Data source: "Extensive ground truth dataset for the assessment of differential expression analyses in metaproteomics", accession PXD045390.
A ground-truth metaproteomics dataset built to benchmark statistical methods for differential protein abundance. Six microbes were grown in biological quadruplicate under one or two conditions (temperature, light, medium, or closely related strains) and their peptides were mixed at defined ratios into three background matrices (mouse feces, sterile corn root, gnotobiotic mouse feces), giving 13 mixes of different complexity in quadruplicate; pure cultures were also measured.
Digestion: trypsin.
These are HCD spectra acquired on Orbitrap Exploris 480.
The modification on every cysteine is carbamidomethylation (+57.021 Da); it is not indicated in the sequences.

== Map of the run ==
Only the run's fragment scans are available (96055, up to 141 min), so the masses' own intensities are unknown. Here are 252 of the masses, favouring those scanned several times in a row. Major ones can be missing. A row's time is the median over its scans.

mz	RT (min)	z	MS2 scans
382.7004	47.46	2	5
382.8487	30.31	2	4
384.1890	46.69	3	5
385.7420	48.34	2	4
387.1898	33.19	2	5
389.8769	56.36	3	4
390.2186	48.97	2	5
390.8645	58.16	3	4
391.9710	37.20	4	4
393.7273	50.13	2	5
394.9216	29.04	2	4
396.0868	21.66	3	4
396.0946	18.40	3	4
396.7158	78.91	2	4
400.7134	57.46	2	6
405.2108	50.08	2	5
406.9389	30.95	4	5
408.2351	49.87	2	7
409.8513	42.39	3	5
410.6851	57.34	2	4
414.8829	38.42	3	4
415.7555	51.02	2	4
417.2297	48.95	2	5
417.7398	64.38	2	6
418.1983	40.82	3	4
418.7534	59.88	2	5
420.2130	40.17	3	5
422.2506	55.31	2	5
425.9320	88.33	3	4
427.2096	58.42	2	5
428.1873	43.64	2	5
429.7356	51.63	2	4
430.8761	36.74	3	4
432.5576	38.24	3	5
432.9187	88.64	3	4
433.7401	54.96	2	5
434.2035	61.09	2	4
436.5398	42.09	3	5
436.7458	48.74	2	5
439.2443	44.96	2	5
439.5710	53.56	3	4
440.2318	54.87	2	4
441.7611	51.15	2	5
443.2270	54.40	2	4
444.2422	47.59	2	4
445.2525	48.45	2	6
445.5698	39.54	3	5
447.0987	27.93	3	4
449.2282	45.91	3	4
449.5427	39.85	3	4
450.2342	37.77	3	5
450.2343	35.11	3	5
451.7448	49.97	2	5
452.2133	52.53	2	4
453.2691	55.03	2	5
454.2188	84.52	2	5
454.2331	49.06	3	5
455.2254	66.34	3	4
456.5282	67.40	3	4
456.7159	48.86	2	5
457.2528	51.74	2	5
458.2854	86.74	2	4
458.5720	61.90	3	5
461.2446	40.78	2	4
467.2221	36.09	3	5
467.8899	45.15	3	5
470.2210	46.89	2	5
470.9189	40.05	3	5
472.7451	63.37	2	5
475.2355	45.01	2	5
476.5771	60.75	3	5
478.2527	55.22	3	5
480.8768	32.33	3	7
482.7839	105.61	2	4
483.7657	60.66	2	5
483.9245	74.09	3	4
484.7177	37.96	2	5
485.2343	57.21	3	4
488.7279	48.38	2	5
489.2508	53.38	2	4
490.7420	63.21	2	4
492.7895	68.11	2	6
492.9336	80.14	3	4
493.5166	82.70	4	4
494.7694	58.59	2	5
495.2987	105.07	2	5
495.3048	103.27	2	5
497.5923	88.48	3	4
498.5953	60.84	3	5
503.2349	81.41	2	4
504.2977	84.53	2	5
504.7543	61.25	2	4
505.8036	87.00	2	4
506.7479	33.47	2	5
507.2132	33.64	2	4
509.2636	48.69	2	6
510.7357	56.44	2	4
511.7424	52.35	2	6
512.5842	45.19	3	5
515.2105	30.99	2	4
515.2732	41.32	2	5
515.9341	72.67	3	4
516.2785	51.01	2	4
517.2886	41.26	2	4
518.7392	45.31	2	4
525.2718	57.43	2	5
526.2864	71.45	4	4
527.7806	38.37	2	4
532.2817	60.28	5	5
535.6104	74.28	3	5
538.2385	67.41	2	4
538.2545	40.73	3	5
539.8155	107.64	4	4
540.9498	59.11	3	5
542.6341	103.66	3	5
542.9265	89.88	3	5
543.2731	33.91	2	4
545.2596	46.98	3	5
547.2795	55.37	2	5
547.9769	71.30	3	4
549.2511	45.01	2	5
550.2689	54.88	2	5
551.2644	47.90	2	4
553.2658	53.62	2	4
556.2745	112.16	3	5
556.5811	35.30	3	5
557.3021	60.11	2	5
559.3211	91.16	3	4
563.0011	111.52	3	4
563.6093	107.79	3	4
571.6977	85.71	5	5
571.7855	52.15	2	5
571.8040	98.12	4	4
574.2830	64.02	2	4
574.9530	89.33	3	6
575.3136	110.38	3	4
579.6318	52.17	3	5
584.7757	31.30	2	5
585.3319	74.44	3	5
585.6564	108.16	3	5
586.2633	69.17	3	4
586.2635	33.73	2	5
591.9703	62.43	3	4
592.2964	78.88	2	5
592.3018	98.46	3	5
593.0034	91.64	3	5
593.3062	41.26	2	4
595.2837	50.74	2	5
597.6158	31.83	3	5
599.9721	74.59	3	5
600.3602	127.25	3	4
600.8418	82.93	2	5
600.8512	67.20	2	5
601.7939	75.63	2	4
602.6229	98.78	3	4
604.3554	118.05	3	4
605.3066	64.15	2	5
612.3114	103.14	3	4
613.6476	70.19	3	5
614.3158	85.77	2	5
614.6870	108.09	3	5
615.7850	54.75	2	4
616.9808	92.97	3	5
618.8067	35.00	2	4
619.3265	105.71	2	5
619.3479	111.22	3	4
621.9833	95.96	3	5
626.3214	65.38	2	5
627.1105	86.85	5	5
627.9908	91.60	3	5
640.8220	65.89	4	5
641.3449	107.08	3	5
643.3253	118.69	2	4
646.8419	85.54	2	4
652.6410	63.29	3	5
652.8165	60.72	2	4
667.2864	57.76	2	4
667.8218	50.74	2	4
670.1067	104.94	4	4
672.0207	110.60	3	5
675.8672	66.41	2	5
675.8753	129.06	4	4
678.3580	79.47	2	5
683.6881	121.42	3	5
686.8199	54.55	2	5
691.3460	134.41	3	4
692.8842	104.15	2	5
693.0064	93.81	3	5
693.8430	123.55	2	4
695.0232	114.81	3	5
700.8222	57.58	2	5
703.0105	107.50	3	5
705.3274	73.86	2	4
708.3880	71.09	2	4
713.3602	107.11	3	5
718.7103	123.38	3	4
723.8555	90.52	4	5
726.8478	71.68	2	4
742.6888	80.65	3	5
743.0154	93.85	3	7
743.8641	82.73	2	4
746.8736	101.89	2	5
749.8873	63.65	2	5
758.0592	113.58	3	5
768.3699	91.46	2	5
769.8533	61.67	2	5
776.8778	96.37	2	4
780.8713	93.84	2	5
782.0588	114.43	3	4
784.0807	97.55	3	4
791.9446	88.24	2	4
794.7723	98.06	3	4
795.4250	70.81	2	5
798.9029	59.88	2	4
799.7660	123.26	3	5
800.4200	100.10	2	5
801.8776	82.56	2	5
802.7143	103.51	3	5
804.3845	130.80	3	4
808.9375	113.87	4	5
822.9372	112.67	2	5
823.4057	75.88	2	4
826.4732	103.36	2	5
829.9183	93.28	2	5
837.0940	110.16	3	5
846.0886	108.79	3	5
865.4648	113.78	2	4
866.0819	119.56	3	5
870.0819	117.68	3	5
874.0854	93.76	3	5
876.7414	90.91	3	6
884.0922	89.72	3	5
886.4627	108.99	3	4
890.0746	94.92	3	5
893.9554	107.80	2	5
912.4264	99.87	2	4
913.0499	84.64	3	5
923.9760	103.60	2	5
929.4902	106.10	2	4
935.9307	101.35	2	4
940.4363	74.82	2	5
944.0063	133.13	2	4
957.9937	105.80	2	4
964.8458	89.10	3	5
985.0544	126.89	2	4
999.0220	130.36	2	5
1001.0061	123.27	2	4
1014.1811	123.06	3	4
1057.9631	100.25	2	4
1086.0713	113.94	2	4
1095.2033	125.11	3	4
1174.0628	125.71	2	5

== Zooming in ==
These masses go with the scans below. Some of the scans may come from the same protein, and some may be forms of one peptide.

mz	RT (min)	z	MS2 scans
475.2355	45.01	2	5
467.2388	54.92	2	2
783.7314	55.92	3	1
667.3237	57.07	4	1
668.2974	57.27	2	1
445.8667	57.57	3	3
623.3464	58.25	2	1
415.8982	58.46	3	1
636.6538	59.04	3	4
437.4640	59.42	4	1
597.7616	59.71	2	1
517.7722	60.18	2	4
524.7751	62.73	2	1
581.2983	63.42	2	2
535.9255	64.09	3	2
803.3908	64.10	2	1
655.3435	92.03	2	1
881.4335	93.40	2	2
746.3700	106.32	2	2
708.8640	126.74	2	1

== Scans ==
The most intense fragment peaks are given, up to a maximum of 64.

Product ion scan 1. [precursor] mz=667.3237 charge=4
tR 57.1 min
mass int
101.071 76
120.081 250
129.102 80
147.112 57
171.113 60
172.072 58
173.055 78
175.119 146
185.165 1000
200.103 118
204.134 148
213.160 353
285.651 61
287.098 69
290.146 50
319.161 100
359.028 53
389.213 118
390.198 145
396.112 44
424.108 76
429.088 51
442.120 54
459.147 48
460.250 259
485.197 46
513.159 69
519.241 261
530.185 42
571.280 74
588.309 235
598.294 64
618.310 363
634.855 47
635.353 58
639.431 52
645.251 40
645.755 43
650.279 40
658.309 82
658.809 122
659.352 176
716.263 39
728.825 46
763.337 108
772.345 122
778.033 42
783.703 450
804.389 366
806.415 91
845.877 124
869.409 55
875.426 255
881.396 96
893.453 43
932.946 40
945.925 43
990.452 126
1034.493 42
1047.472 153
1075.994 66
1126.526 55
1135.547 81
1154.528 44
Assignment: no confident match

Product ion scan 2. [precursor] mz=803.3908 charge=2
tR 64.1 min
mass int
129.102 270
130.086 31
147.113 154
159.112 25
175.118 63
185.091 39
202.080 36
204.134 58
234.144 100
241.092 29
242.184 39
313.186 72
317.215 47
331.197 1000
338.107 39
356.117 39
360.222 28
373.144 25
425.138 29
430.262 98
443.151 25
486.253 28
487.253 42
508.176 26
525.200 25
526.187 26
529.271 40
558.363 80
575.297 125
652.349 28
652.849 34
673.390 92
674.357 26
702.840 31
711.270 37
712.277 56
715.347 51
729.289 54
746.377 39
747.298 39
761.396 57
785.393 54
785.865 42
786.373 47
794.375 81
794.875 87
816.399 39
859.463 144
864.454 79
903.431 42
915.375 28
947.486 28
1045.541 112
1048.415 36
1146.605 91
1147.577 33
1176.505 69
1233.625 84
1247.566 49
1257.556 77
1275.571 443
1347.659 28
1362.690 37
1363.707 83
Assignment: GGSGNSTWWDKVPSK
Certainty: confident
Alternative assignments: n/a
Protein: 2,3,4,5-tetrahydropyridine-2,6-dicarboxylate N-succinyltransferase (dapD, Q1MM74, Rhizobium johnstonii)
Assigned peaks:
129.10  y1-H2O
130.09  y1-NH3
147.11  y1
185.09  internal-PS
202.08  b3
234.14  y2
241.09  b4-H2O
313.19  y3-H2O
331.20  y3
356.12  b5-NH3
373.14  b5
430.26  y4
443.15  b6-NH3
558.36  y5
673.39  y6
702.84  y12++
729.29  b8-H2O
746.38  y13++
747.30  b8
794.38  p-H2O++
794.88  p-NH3++
859.46  y7
915.38  b9-H2O
1045.54  y8
1048.42  b10
1146.61  y9
1176.51  b11
1233.63  y10
1257.56  b12-H2O
1275.57  b12
1347.66  y11

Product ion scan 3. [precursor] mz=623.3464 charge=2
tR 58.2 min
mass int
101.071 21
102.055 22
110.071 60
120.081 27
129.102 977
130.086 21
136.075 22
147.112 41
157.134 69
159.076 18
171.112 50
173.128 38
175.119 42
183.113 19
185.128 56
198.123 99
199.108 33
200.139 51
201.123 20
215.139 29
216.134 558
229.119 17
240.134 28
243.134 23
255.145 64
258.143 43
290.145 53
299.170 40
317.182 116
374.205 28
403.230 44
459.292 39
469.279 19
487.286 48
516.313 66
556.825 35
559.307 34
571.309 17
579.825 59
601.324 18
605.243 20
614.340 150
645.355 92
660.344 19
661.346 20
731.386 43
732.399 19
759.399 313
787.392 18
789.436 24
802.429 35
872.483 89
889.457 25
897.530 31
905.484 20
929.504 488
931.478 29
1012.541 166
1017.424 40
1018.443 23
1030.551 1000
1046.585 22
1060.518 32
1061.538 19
Assignment: SKTGINELLRD
Certainty: confident
Alternative assignments: n/a
Protein: 2,3,4,5-tetrahydropyridine-2,6-dicarboxylate N-succinyltransferase (dapD, Q1MM74, Rhizobium johnstonii)
Assigned peaks:
102.06  immonium E
159.08  internal-TG
171.11  internal-GI
198.12  b2-H2O
199.11  b2-NH3
215.14  internal-EL-CO
216.13  b2
243.13  internal-EL
290.15  y2
299.17  b3-H2O
317.18  b3
374.21  b4
403.23  y3
459.29  a5
469.28  b5-H2O
487.29  b5
516.31  y4
556.83  b10++
571.31  y10-NH3++
579.83  y10++
601.32  b6
614.34  p-H2O++
645.36  y5
759.40  y6
872.48  y7
929.50  y8
1012.54  y9-H2O
1030.55  y9

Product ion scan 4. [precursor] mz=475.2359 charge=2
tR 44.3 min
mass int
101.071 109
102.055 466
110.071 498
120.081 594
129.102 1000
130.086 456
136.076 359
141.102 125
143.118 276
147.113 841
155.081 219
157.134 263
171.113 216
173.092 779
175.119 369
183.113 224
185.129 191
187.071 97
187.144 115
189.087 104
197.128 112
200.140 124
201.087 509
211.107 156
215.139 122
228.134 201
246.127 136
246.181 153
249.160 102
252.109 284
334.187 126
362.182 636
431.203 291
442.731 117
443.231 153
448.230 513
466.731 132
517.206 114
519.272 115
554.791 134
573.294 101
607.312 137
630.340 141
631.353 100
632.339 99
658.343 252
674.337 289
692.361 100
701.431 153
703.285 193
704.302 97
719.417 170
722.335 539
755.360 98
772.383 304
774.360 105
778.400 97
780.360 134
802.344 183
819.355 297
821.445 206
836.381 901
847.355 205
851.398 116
Assignment: LNDM[Oxidation]DVVK
Certainty: confident
Alternative assignments: n/a
Protein: 2,3,4,5-tetrahydropyridine-2,6-dicarboxylate N-succinyltransferase (dapD, Q1MM74, Rhizobium johnstonii)
Assigned peaks:
129.10  y1-H2O
130.09  y1-NH3
147.11  y1
200.14  a2
211.11  b2-NH3
228.13  b2
246.18  y2
607.31  y5
658.34  y6-CH4SO
722.34  y6
772.38  y7-CH4SO
819.36  y7-NH3
836.38  y7

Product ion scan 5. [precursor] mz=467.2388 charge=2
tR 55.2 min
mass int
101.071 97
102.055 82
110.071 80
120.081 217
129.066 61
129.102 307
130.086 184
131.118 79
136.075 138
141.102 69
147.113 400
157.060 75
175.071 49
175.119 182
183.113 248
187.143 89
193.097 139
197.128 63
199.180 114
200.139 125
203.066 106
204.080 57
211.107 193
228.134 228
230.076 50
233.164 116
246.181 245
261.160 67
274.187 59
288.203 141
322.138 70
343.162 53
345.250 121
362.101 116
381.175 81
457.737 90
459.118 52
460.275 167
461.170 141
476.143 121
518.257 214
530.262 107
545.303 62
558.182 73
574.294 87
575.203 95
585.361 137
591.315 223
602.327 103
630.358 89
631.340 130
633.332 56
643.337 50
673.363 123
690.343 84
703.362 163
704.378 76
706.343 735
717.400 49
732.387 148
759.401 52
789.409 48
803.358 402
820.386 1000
Relative to scan 4, this peptide measures about 15.99 Da lighter. Recurring here: that scan's b2, y1 and y2. Shifted by that mass: scan 4's y5 to 591.32, y6 to 706.34, y7 to 820.39.
Assignment: LNDMDVVK
Certainty: confident
Alternative assignments: n/a
Protein: 2,3,4,5-tetrahydropyridine-2,6-dicarboxylate N-succinyltransferase (dapD, Q1MM74, Rhizobium johnstonii)
Assigned peaks:
129.10  y1-H2O
130.09  y1-NH3
147.11  y1
200.14  a2
211.11  b2-NH3
228.13  b2
230.08  internal-ND
246.18  y2
343.16  b3
345.25  y3
362.10  internal-DMD
460.28  y4
461.17  internal-DMDV
476.14  internal-NDMD
574.29  y5-NH3
591.32  y5
706.34  y6
803.36  y7-NH3
820.39  y7

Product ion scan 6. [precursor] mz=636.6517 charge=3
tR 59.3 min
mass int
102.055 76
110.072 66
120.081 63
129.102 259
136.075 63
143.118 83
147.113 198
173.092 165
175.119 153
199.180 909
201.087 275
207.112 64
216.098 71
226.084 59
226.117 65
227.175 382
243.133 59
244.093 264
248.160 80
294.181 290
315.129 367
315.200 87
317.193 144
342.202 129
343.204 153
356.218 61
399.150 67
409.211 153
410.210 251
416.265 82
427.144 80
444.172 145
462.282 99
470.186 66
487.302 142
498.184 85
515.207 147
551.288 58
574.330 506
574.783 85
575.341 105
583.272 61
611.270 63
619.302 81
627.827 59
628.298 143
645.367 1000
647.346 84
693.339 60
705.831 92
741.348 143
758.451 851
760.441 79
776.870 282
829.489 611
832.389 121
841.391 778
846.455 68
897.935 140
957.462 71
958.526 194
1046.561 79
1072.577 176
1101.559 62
Assignment: IIEAAFDNRDNVNTSTK
Certainty: confident
Alternative assignments: n/a
Protein: 2,3,4,5-tetrahydropyridine-2,6-dicarboxylate N-succinyltransferase (dapD, Q1MM74, Rhizobium johnstonii)
Assigned peaks:
102.06  immonium E
120.08  immonium F
129.10  y1-H2O
147.11  y1
199.18  a2
227.18  b2
248.16  y2
356.22  b3
574.78  y10++
645.37  b6
705.83  y12++
741.35  y13++
776.87  y14++
832.39  y15-H2O++
841.39  y15++
897.94  y16++
Apparently also in the isolation window: AENEALASAVAAR (2+, m/z 636.83): y1 175.12, b2 201.09, b3 315.13, y3 317.19, b4 444.17, b5 515.21, y6 574.33, y8 758.45, y9 829.49, y10 958.53, y11 1072.58

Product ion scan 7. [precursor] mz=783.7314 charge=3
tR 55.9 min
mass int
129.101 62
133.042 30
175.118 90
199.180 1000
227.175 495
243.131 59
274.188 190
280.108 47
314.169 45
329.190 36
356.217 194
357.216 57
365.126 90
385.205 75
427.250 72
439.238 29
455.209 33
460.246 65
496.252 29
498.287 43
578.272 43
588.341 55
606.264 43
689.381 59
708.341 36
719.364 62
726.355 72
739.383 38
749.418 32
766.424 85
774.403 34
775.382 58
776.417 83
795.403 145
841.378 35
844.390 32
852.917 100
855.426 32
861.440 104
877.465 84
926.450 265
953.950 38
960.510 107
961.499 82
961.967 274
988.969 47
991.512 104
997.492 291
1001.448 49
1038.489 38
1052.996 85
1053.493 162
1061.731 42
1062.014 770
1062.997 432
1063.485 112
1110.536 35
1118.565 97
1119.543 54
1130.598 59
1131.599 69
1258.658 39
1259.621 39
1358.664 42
Against scan 6, this peptide measures about 441.24 Da heavier. Shared peaks include that scan's b2 and b3. Moved by the same mass, divided by the ion's charge: that scan's y1 to 588.34 (y5 here), y10++ to 795.40 (y14++ here), y12++ to 926.45 (y16++ here), y13++ to 961.97 (y17++ here), y14++ to 997.49 (y18++ here).
Assignment: IIEAAFDNRDNVNTSTKGEVR
Certainty: confident
Alternative assignments: n/a
Protein: 2,3,4,5-tetrahydropyridine-2,6-dicarboxylate N-succinyltransferase (dapD, Q1MM74, Rhizobium johnstonii)
Assigned peaks:
175.12  y1
199.18  a2
227.18  b2
243.13  internal-IE
274.19  y2
314.17  internal-IEA
356.22  b3
385.21  internal-IEAA
427.25  b4
439.24  y8++
460.25  y4
496.25  y9++
498.29  b5
588.34  y5
689.38  y6
708.34  y19+++
776.42  y7
795.40  y14++
844.39  y15-NH3++
852.92  y15++
877.47  y8
926.45  y16++
961.97  y17++
988.97  y18-NH3++
991.51  y9
997.49  y18++
1038.49  b19++
1053.00  y19-H2O++
1053.49  y19-NH3++
1062.01  y19++
1118.57  y20++
1259.62  b11
1358.66  b12

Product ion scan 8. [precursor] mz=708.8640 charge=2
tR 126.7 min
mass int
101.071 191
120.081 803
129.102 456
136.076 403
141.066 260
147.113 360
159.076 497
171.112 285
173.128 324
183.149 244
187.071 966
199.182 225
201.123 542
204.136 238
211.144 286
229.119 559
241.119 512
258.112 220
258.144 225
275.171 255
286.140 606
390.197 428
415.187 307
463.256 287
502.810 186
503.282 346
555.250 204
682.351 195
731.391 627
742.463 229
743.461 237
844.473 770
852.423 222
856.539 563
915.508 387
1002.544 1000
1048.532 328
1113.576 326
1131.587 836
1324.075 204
Assignment: DAVESALDLLDAGK
Certainty: confident
Alternative assignments: n/a
Protein: 2,3,4,5-tetrahydropyridine-2,6-dicarboxylate N-succinyltransferase (dapD, Q1MM74, Rhizobium johnstonii)
Assigned peaks:
129.10  y1-H2O
147.11  y1
159.08  a2
171.11  internal-AV
187.07  b2
201.12  internal-VE-CO
204.14  y2
229.12  internal-VE
258.14  a3
275.17  y3
286.14  b3
390.20  y4
503.28  y5
731.39  y7
844.47  y8
915.51  y9
1002.54  y10
1113.58  y11-H2O
1131.59  y11

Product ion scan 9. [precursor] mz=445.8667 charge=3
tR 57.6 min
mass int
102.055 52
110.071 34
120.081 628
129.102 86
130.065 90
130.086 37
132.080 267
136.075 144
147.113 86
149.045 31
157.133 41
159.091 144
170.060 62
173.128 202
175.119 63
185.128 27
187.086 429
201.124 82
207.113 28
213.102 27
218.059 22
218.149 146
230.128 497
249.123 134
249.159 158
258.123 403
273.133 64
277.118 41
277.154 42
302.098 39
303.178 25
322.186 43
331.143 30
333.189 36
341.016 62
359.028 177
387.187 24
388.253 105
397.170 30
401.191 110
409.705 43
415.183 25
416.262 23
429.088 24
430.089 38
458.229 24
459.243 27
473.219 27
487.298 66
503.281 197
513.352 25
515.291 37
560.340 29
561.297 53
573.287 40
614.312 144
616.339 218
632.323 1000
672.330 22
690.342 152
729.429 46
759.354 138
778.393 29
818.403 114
Assignment: FENWGENHFR
Certainty: confident
Alternative assignments: n/a
Protein: 2,3,4,5-tetrahydropyridine-2,6-dicarboxylate N-succinyltransferase (dapD, Q1MM74, Rhizobium johnstonii)
Assigned peaks:
102.06  immonium E
110.07  immonium H
120.08  immonium F
159.09  immonium W
175.12  y1
230.13  y3++
249.12  a2
277.12  b2
322.19  y2
459.24  y3
473.22  y7++
573.29  y4
759.35  y6
Apparently also in the isolation window: AWEDGLAK (2+, m/z 445.22): y1 147.11, y2 218.15, b2 258.12, y4 388.25, y5 503.28, y6 632.32, y7 818.40

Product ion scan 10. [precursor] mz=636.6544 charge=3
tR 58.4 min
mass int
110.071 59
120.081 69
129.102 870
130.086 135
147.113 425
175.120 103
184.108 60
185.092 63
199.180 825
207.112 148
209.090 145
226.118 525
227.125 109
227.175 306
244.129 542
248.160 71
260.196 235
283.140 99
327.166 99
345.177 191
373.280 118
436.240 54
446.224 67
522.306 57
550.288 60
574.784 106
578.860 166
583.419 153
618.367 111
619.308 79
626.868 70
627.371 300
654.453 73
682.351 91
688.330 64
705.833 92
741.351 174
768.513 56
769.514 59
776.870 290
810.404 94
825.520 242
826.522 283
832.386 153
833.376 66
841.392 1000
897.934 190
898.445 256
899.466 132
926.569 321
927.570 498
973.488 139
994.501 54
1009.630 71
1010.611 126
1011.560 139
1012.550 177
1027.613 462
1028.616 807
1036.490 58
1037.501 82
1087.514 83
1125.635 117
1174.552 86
The same precursor as scan 6. Shared peaks include scan 6's y1, y2, y10++, y12++, y13++, y14++, y15++ and y16++.
Assignment: IIEAAFDNRDNVNTSTK
Certainty: confident
Alternative assignments: n/a
Protein: 2,3,4,5-tetrahydropyridine-2,6-dicarboxylate N-succinyltransferase (dapD, Q1MM74, Rhizobium johnstonii)
Assigned peaks:
120.08  immonium F
129.10  y1-H2O
130.09  y1-NH3
147.11  y1
199.18  a2
227.18  b2
248.16  y2
436.24  y4
550.29  y5
574.78  y10++
705.83  y12++
741.35  y13++
776.87  y14++
832.39  y15-H2O++
841.39  y15++
897.93  y16++
Apparently also in the isolation window: DKTTGNAPILLK (2+, m/z 635.87): b2 244.13, y2 260.20, b3 345.18, y3 373.28, b4 446.22, y5 583.42, y6 654.45, b7 688.33, y8 825.52, y9 926.57, y10 1027.61

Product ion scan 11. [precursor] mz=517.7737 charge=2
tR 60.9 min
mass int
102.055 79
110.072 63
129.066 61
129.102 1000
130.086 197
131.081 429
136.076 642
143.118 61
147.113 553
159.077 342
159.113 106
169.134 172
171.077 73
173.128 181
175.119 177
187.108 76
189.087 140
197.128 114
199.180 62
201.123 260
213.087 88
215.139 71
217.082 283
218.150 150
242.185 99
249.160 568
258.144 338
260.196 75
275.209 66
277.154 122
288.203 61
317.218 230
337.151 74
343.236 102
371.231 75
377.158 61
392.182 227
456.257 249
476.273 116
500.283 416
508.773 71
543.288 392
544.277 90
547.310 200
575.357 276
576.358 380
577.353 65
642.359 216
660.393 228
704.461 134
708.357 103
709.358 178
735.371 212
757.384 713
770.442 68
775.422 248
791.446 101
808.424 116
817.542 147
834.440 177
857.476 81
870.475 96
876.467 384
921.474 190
Assignment: SATDLASLEK
Certainty: confident
Alternative assignments: n/a
Protein: 2,3,4,5-tetrahydropyridine-2,6-dicarboxylate N-succinyltransferase (dapD, Q1MM74, Rhizobium johnstonii)
Assigned peaks:
102.06  immonium E
129.10  y1-H2O
130.09  y1-NH3
131.08  a2
147.11  y1
159.08  b2
258.14  y2-H2O
371.23  y3-H2O
476.27  y4
547.31  y5
660.39  y6
775.42  y7
876.47  y8

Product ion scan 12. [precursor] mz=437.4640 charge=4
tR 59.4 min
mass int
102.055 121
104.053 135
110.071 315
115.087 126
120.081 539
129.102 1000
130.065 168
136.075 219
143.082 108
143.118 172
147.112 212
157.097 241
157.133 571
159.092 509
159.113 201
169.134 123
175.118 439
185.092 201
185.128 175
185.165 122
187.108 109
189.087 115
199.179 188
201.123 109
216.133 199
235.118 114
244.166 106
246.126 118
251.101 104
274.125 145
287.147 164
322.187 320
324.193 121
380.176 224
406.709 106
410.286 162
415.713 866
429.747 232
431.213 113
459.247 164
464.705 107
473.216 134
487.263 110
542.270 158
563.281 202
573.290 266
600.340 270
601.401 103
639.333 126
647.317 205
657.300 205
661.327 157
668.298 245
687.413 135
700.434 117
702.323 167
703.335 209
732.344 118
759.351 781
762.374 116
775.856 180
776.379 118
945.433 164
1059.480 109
Relative to scan 9, this peptide measures about 411.25 Da heavier. Shared peaks include scan 9's y1, y2, y3, y4, y6 and y7++.
Assignment: VPSKFENWGENHFR
Certainty: confident
Alternative assignments: n/a
Protein: 2,3,4,5-tetrahydropyridine-2,6-dicarboxylate N-succinyltransferase (dapD, Q1MM74, Rhizobium johnstonii)
Assigned peaks:
102.06  immonium E
110.07  immonium H
120.08  immonium F
159.09  immonium W
169.13  a2
175.12  y1
287.15  y4++
322.19  y2
380.18  y6++
459.25  y3
464.71  y7-NH3++
473.22  y7++
573.29  y4
668.30  y10++
702.32  y5
703.34  internal-PSKFEN
732.34  y11++
759.35  y6
775.86  y12++
945.43  y7
1059.48  y8

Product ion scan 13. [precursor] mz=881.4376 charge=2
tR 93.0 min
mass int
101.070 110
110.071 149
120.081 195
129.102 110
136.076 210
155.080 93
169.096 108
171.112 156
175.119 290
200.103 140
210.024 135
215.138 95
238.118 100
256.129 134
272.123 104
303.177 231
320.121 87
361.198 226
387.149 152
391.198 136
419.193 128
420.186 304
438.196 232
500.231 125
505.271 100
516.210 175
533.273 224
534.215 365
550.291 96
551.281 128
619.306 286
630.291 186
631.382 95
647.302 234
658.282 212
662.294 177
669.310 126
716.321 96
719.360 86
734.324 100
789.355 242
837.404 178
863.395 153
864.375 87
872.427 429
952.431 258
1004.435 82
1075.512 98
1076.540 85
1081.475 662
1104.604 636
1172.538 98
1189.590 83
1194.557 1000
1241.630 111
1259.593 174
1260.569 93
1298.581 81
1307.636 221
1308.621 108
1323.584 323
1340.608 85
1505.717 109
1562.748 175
Assignment: QAGPTIIEDNCFIGAR
Certainty: confident
Alternative assignments: n/a
Protein: 2,3,4,5-tetrahydropyridine-2,6-dicarboxylate N-succinyltransferase (dapD, Q1MM74, Rhizobium johnstonii)
Assigned peaks:
101.07  a1
120.08  immonium F
175.12  y1
200.10  b2
238.12  internal-GPT-H2O
256.13  internal-GPT
303.18  y3
438.20  b5-NH3
551.28  b6-NH3
837.40  y7
872.43  p-H2O++
952.43  y8
1081.48  y9
1194.56  y10
1307.64  y11
1562.75  y14

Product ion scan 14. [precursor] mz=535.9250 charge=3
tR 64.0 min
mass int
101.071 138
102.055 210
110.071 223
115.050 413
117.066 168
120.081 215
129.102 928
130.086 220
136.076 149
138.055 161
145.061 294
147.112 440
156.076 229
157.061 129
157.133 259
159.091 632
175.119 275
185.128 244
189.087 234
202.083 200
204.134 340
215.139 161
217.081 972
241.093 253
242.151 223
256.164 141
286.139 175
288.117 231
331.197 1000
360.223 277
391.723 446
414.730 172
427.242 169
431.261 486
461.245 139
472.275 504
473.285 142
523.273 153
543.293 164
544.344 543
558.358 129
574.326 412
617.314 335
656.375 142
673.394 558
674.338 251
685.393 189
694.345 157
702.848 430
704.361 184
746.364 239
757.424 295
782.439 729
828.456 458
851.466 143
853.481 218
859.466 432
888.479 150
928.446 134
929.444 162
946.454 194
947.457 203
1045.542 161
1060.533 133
Same neutral mass as scan 2, in a different charge state and at about the same time. Recurring here: scan 2's b3, y1, y3, y5, y7, y8, y12++ and y13++.
Assignment: GGSGNSTWWDKVPSK
Certainty: confident
Alternative assignments: n/a
Protein: 2,3,4,5-tetrahydropyridine-2,6-dicarboxylate N-succinyltransferase (dapD, Q1MM74, Rhizobium johnstonii)
Assigned peaks:
115.05  b2
129.10  y1-H2O
130.09  y1-NH3
147.11  y1
159.09  immonium W
202.08  b3
241.09  b4-H2O
331.20  y3
523.27  y8++
558.36  y5
617.31  y10++
674.34  y11++
702.85  y12++
746.36  y13++
859.47  y7
1045.54  y8
Apparently also in the isolation window: LKTEQEDTILAGVGK (3+, m/z 534.63): y2 204.13, y4 360.22, y5 431.26, b4 472.28, y6 544.34

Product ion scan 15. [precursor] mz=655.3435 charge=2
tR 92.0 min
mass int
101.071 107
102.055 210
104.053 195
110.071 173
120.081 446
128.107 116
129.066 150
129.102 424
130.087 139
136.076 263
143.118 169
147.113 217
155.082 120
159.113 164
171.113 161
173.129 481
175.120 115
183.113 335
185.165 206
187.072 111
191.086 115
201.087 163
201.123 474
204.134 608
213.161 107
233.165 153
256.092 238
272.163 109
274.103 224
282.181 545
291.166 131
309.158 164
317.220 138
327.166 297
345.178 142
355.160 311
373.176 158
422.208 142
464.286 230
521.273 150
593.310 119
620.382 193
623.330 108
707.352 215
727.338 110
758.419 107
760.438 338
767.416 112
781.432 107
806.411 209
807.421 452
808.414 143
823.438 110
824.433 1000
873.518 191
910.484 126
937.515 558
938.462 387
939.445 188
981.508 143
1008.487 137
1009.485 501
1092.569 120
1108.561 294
Assignment: EGSVLGM[Oxidation]GVFIGK
Certainty: confident
Alternative assignments: n/a
Protein: 2,3,4,5-tetrahydropyridine-2,6-dicarboxylate N-succinyltransferase (dapD, Q1MM74, Rhizobium johnstonii)
Assigned peaks:
102.06  a1
104.05  immonium M
120.08  immonium F
129.10  y1-H2O
130.09  y1-NH3
147.11  y1
187.07  b2
204.13  y2
256.09  b3-H2O
274.10  b3
317.22  y3
345.18  a4
355.16  b4-H2O
373.18  b4
464.29  y4
620.38  y6
760.44  y8-CH4SO
767.42  y7
807.42  y8-NH3
824.43  y8
873.52  y9-CH4SO
937.52  y9
Apparently also in the isolation window: VTVAMVDAVMSGK (2+, m/z 654.34): b2 201.12, y3 291.17, y4 422.21, y5 521.27, y8 806.41, y10 1008.49

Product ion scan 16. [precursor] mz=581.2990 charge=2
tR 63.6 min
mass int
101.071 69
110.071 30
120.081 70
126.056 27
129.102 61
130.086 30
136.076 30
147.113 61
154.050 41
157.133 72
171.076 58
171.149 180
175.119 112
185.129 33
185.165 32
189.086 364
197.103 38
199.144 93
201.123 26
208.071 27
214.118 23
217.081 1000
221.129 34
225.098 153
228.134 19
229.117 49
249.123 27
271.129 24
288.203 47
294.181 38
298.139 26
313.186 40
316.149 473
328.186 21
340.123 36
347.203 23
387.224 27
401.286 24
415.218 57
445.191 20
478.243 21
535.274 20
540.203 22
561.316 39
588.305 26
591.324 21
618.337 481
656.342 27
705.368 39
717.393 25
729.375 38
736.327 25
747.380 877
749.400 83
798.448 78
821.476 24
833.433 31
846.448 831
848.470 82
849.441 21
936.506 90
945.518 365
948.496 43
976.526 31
Assignment: SEVVEGCIIR
Certainty: confident
Alternative assignments: n/a
Protein: 2,3,4,5-tetrahydropyridine-2,6-dicarboxylate N-succinyltransferase (dapD, Q1MM74, Rhizobium johnstonii)
Assigned peaks:
171.15  internal-VV-CO
175.12  y1
189.09  a2
199.14  internal-VV
201.12  internal-EV-CO
217.08  b2
229.12  internal-EV
288.20  y2
298.14  b3-H2O
316.15  b3
328.19  internal-EVV
387.22  a4
401.29  y3
415.22  b4
561.32  y4
618.34  y5
729.38  y6-H2O
747.38  y6
846.45  y7
945.52  y8

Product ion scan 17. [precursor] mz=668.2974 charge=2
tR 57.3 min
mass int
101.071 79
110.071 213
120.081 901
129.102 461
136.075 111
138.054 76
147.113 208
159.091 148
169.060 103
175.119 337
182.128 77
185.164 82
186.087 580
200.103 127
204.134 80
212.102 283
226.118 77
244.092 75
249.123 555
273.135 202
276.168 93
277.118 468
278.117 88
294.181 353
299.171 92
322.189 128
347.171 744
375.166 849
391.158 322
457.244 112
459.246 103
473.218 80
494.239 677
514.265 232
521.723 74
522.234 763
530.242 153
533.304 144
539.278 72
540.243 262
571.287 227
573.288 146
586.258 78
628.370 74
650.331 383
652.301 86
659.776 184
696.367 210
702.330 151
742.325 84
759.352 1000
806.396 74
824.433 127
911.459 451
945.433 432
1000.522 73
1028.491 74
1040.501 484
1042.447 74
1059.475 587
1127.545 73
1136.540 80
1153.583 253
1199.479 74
The same neutral mass as scan 9, at another charge and at about the same time. The peaks in common include scan 9's b2, y1, y2, y3, y4, y6 and y7++.
Assignment: FENWGENHFR
Certainty: confident
Alternative assignments: n/a
Protein: 2,3,4,5-tetrahydropyridine-2,6-dicarboxylate N-succinyltransferase (dapD, Q1MM74, Rhizobium johnstonii)
Assigned peaks:
110.07  immonium H
120.08  immonium F
159.09  immonium W
175.12  y1
249.12  a2
277.12  b2
322.19  y2
391.16  b3
459.25  y3
473.22  y7++
521.72  y8-NH3++
530.24  y8++
573.29  y4
702.33  y5
742.33  y6-NH3
759.35  y6
945.43  y7
1042.45  y8-NH3
1059.48  y8

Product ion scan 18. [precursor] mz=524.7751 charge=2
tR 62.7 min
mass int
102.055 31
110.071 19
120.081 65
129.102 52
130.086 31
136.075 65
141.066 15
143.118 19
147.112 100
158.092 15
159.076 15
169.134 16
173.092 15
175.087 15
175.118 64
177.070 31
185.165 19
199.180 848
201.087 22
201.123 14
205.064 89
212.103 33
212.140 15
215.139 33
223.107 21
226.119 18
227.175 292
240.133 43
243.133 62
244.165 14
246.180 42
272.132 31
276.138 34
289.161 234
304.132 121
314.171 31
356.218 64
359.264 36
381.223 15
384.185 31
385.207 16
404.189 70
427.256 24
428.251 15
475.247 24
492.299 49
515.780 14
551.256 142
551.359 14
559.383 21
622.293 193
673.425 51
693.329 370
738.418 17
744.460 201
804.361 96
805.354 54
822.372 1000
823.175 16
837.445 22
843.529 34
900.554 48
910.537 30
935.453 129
Compared with scan 7, the neutral mass is about 1300.64 Da lighter. Recurring here: scan 7's b2, b3, b4 and y1.
Assignment: IIEAAFDNR
Certainty: confident
Alternative assignments: n/a
Protein: 2,3,4,5-tetrahydropyridine-2,6-dicarboxylate N-succinyltransferase (dapD, Q1MM74, Rhizobium johnstonii)
Assigned peaks:
102.06  immonium E
120.08  immonium F
158.09  y1-NH3
173.09  internal-EA-CO
175.12  y1
199.18  a2
201.09  internal-EA
215.14  internal-IE-CO
227.18  b2
243.13  internal-IE
272.13  y2-NH3
289.16  y2
314.17  internal-IEA
356.22  b3
385.21  internal-IEAA
404.19  y3
427.26  b4
551.26  y4
622.29  y5
693.33  y6
804.36  y7-H2O
822.37  y7
935.45  y8
Apparently also in the isolation window: M[Oxidation]GVANSILVK (2+, m/z 524.30): y1 147.11, b2 205.06, y2 246.18, b3 304.13, y3 359.26, y5 559.38, y6 673.43, y7 744.46, y8 843.53, y9 900.55

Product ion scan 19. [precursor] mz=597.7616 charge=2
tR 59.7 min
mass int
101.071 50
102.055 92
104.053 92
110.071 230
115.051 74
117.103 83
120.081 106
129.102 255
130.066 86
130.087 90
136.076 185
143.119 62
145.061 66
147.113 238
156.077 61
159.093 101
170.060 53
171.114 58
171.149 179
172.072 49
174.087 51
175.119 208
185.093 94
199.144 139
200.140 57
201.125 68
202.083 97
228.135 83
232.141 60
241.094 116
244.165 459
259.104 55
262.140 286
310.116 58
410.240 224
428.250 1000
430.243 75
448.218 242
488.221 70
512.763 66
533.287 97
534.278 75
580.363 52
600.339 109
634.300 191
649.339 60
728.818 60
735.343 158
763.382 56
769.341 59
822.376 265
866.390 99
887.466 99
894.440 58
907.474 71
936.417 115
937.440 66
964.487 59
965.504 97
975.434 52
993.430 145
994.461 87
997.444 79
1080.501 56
Compared with scan 14, this peptide measures about 411.24 Da lighter. The peaks in common include that scan's b2, b3 and y1. Shifted by that mass: scan 14's y7 to 448.22 (y3 here), y8 to 634.30 (y4 here).
Assignment: GGSGNSTWWDK
Certainty: confident
Alternative assignments: n/a
Protein: 2,3,4,5-tetrahydropyridine-2,6-dicarboxylate N-succinyltransferase (dapD, Q1MM74, Rhizobium johnstonii)
Assigned peaks:
115.05  b2
129.10  y1-H2O
130.09  y1-NH3
147.11  y1
159.09  immonium W
174.09  a3
202.08  b3
241.09  b4-H2O
259.10  b4
262.14  y2
448.22  y3
488.22  y8-H2O++
634.30  y4
735.34  y5
822.38  y6
936.42  y7
975.43  y8-H2O
993.43  y8

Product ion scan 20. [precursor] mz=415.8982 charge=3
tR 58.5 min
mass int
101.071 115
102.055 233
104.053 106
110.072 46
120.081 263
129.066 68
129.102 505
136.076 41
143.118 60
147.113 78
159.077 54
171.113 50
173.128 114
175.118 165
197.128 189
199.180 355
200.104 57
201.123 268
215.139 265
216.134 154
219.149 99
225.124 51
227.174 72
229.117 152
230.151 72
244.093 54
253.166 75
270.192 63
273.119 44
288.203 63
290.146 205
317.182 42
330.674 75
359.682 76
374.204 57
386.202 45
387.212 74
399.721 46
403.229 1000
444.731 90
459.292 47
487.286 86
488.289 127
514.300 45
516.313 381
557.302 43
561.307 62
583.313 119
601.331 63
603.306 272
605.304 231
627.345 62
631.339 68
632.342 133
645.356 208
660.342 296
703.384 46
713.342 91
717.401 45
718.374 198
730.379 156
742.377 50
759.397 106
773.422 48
The same neutral mass as scan 3, in a different charge state and at about the same time. Recurring here: that scan's b4, b5, b6, y2, y3, y4, y5 and y6.
Assignment: SKTGINELLRD
Certainty: confident
Alternative assignments: n/a
Protein: 2,3,4,5-tetrahydropyridine-2,6-dicarboxylate N-succinyltransferase (dapD, Q1MM74, Rhizobium johnstonii)
Assigned peaks:
102.06  immonium E
216.13  b2
273.12  y2-NH3
290.15  y2
317.18  b3
374.20  b4
386.20  y3-NH3
403.23  y3
459.29  a5
487.29  b5
516.31  y4
601.33  b6
627.35  y5-H2O
645.36  y5
713.34  b7-NH3
730.38  b7
742.38  y6-NH3
759.40  y6

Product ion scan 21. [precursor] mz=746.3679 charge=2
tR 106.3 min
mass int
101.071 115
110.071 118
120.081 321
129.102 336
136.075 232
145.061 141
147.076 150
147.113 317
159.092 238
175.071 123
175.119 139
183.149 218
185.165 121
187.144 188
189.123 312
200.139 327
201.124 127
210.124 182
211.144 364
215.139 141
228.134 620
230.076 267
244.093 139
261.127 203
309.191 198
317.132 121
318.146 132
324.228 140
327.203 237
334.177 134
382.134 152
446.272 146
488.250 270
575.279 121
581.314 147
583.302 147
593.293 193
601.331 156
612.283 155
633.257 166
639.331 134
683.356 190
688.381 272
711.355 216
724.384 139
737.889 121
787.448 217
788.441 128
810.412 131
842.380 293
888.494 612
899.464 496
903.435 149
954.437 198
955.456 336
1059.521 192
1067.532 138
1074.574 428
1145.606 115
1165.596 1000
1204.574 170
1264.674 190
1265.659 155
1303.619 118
Assignment: SSDGAWTVNQWLK
Certainty: confident
Alternative assignments: n/a
Protein: 2,3,4,5-tetrahydropyridine-2,6-dicarboxylate N-succinyltransferase (dapD, Q1MM74, Rhizobium johnstonii)
Assigned peaks:
101.07  immonium Q
129.10  y1-H2O
147.08  a2
147.11  y1
159.09  immonium W
175.07  b2
446.27  y3
688.38  y5
787.45  y6
888.49  y7
1074.57  y8
1145.61  y9
Apparently also in the isolation window: QVVPLIGQDFYGR (2+, m/z 746.40): y1 175.12, b2 228.13, b3 327.20, y7 842.38, y10 1165.60, y11 1264.67

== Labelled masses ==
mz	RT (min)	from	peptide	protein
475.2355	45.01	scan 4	LNDM[Oxidation]DVVK	dapD
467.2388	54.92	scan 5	LNDMDVVK	dapD
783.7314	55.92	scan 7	IIEAAFDNRDNVNTSTKGEVR	dapD
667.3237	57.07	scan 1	unlabelled	-
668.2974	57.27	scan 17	FENWGENHFR	dapD
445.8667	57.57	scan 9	FENWGENHFR	dapD
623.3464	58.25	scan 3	SKTGINELLRD	dapD
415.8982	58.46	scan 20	SKTGINELLRD	dapD
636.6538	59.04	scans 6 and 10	IIEAAFDNRDNVNTSTK	dapD
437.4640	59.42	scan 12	VPSKFENWGENHFR	dapD
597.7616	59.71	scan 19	GGSGNSTWWDK	dapD
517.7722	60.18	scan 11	SATDLASLEK	dapD
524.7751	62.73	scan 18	IIEAAFDNR	dapD
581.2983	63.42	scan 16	SEVVEGCIIR	dapD
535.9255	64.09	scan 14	GGSGNSTWWDKVPSK	dapD
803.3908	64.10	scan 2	GGSGNSTWWDKVPSK	dapD
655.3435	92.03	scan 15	EGSVLGM[Oxidation]GVFIGK	dapD
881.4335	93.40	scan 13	QAGPTIIEDNCFIGAR	dapD
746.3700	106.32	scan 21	SSDGAWTVNQWLK	dapD
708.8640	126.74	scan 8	DAVESALDLLDAGK	dapD

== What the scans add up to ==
- Scans 2, 3, 4, 5, 6, 7, 8, 9, 10, 11, 12, 13, 14, 15, 16, 17, 18, 19, 20 and 21: 15 peptides of 2,3,4,5-tetrahydropyridine-2,6-dicarboxylate N-succinyltransferase (dapD, Q1MM74, Rhizobium johnstonii). These scans cover residues 2-46, 53-65, 74-106, 179-217 and 276-286 of its 286 residues.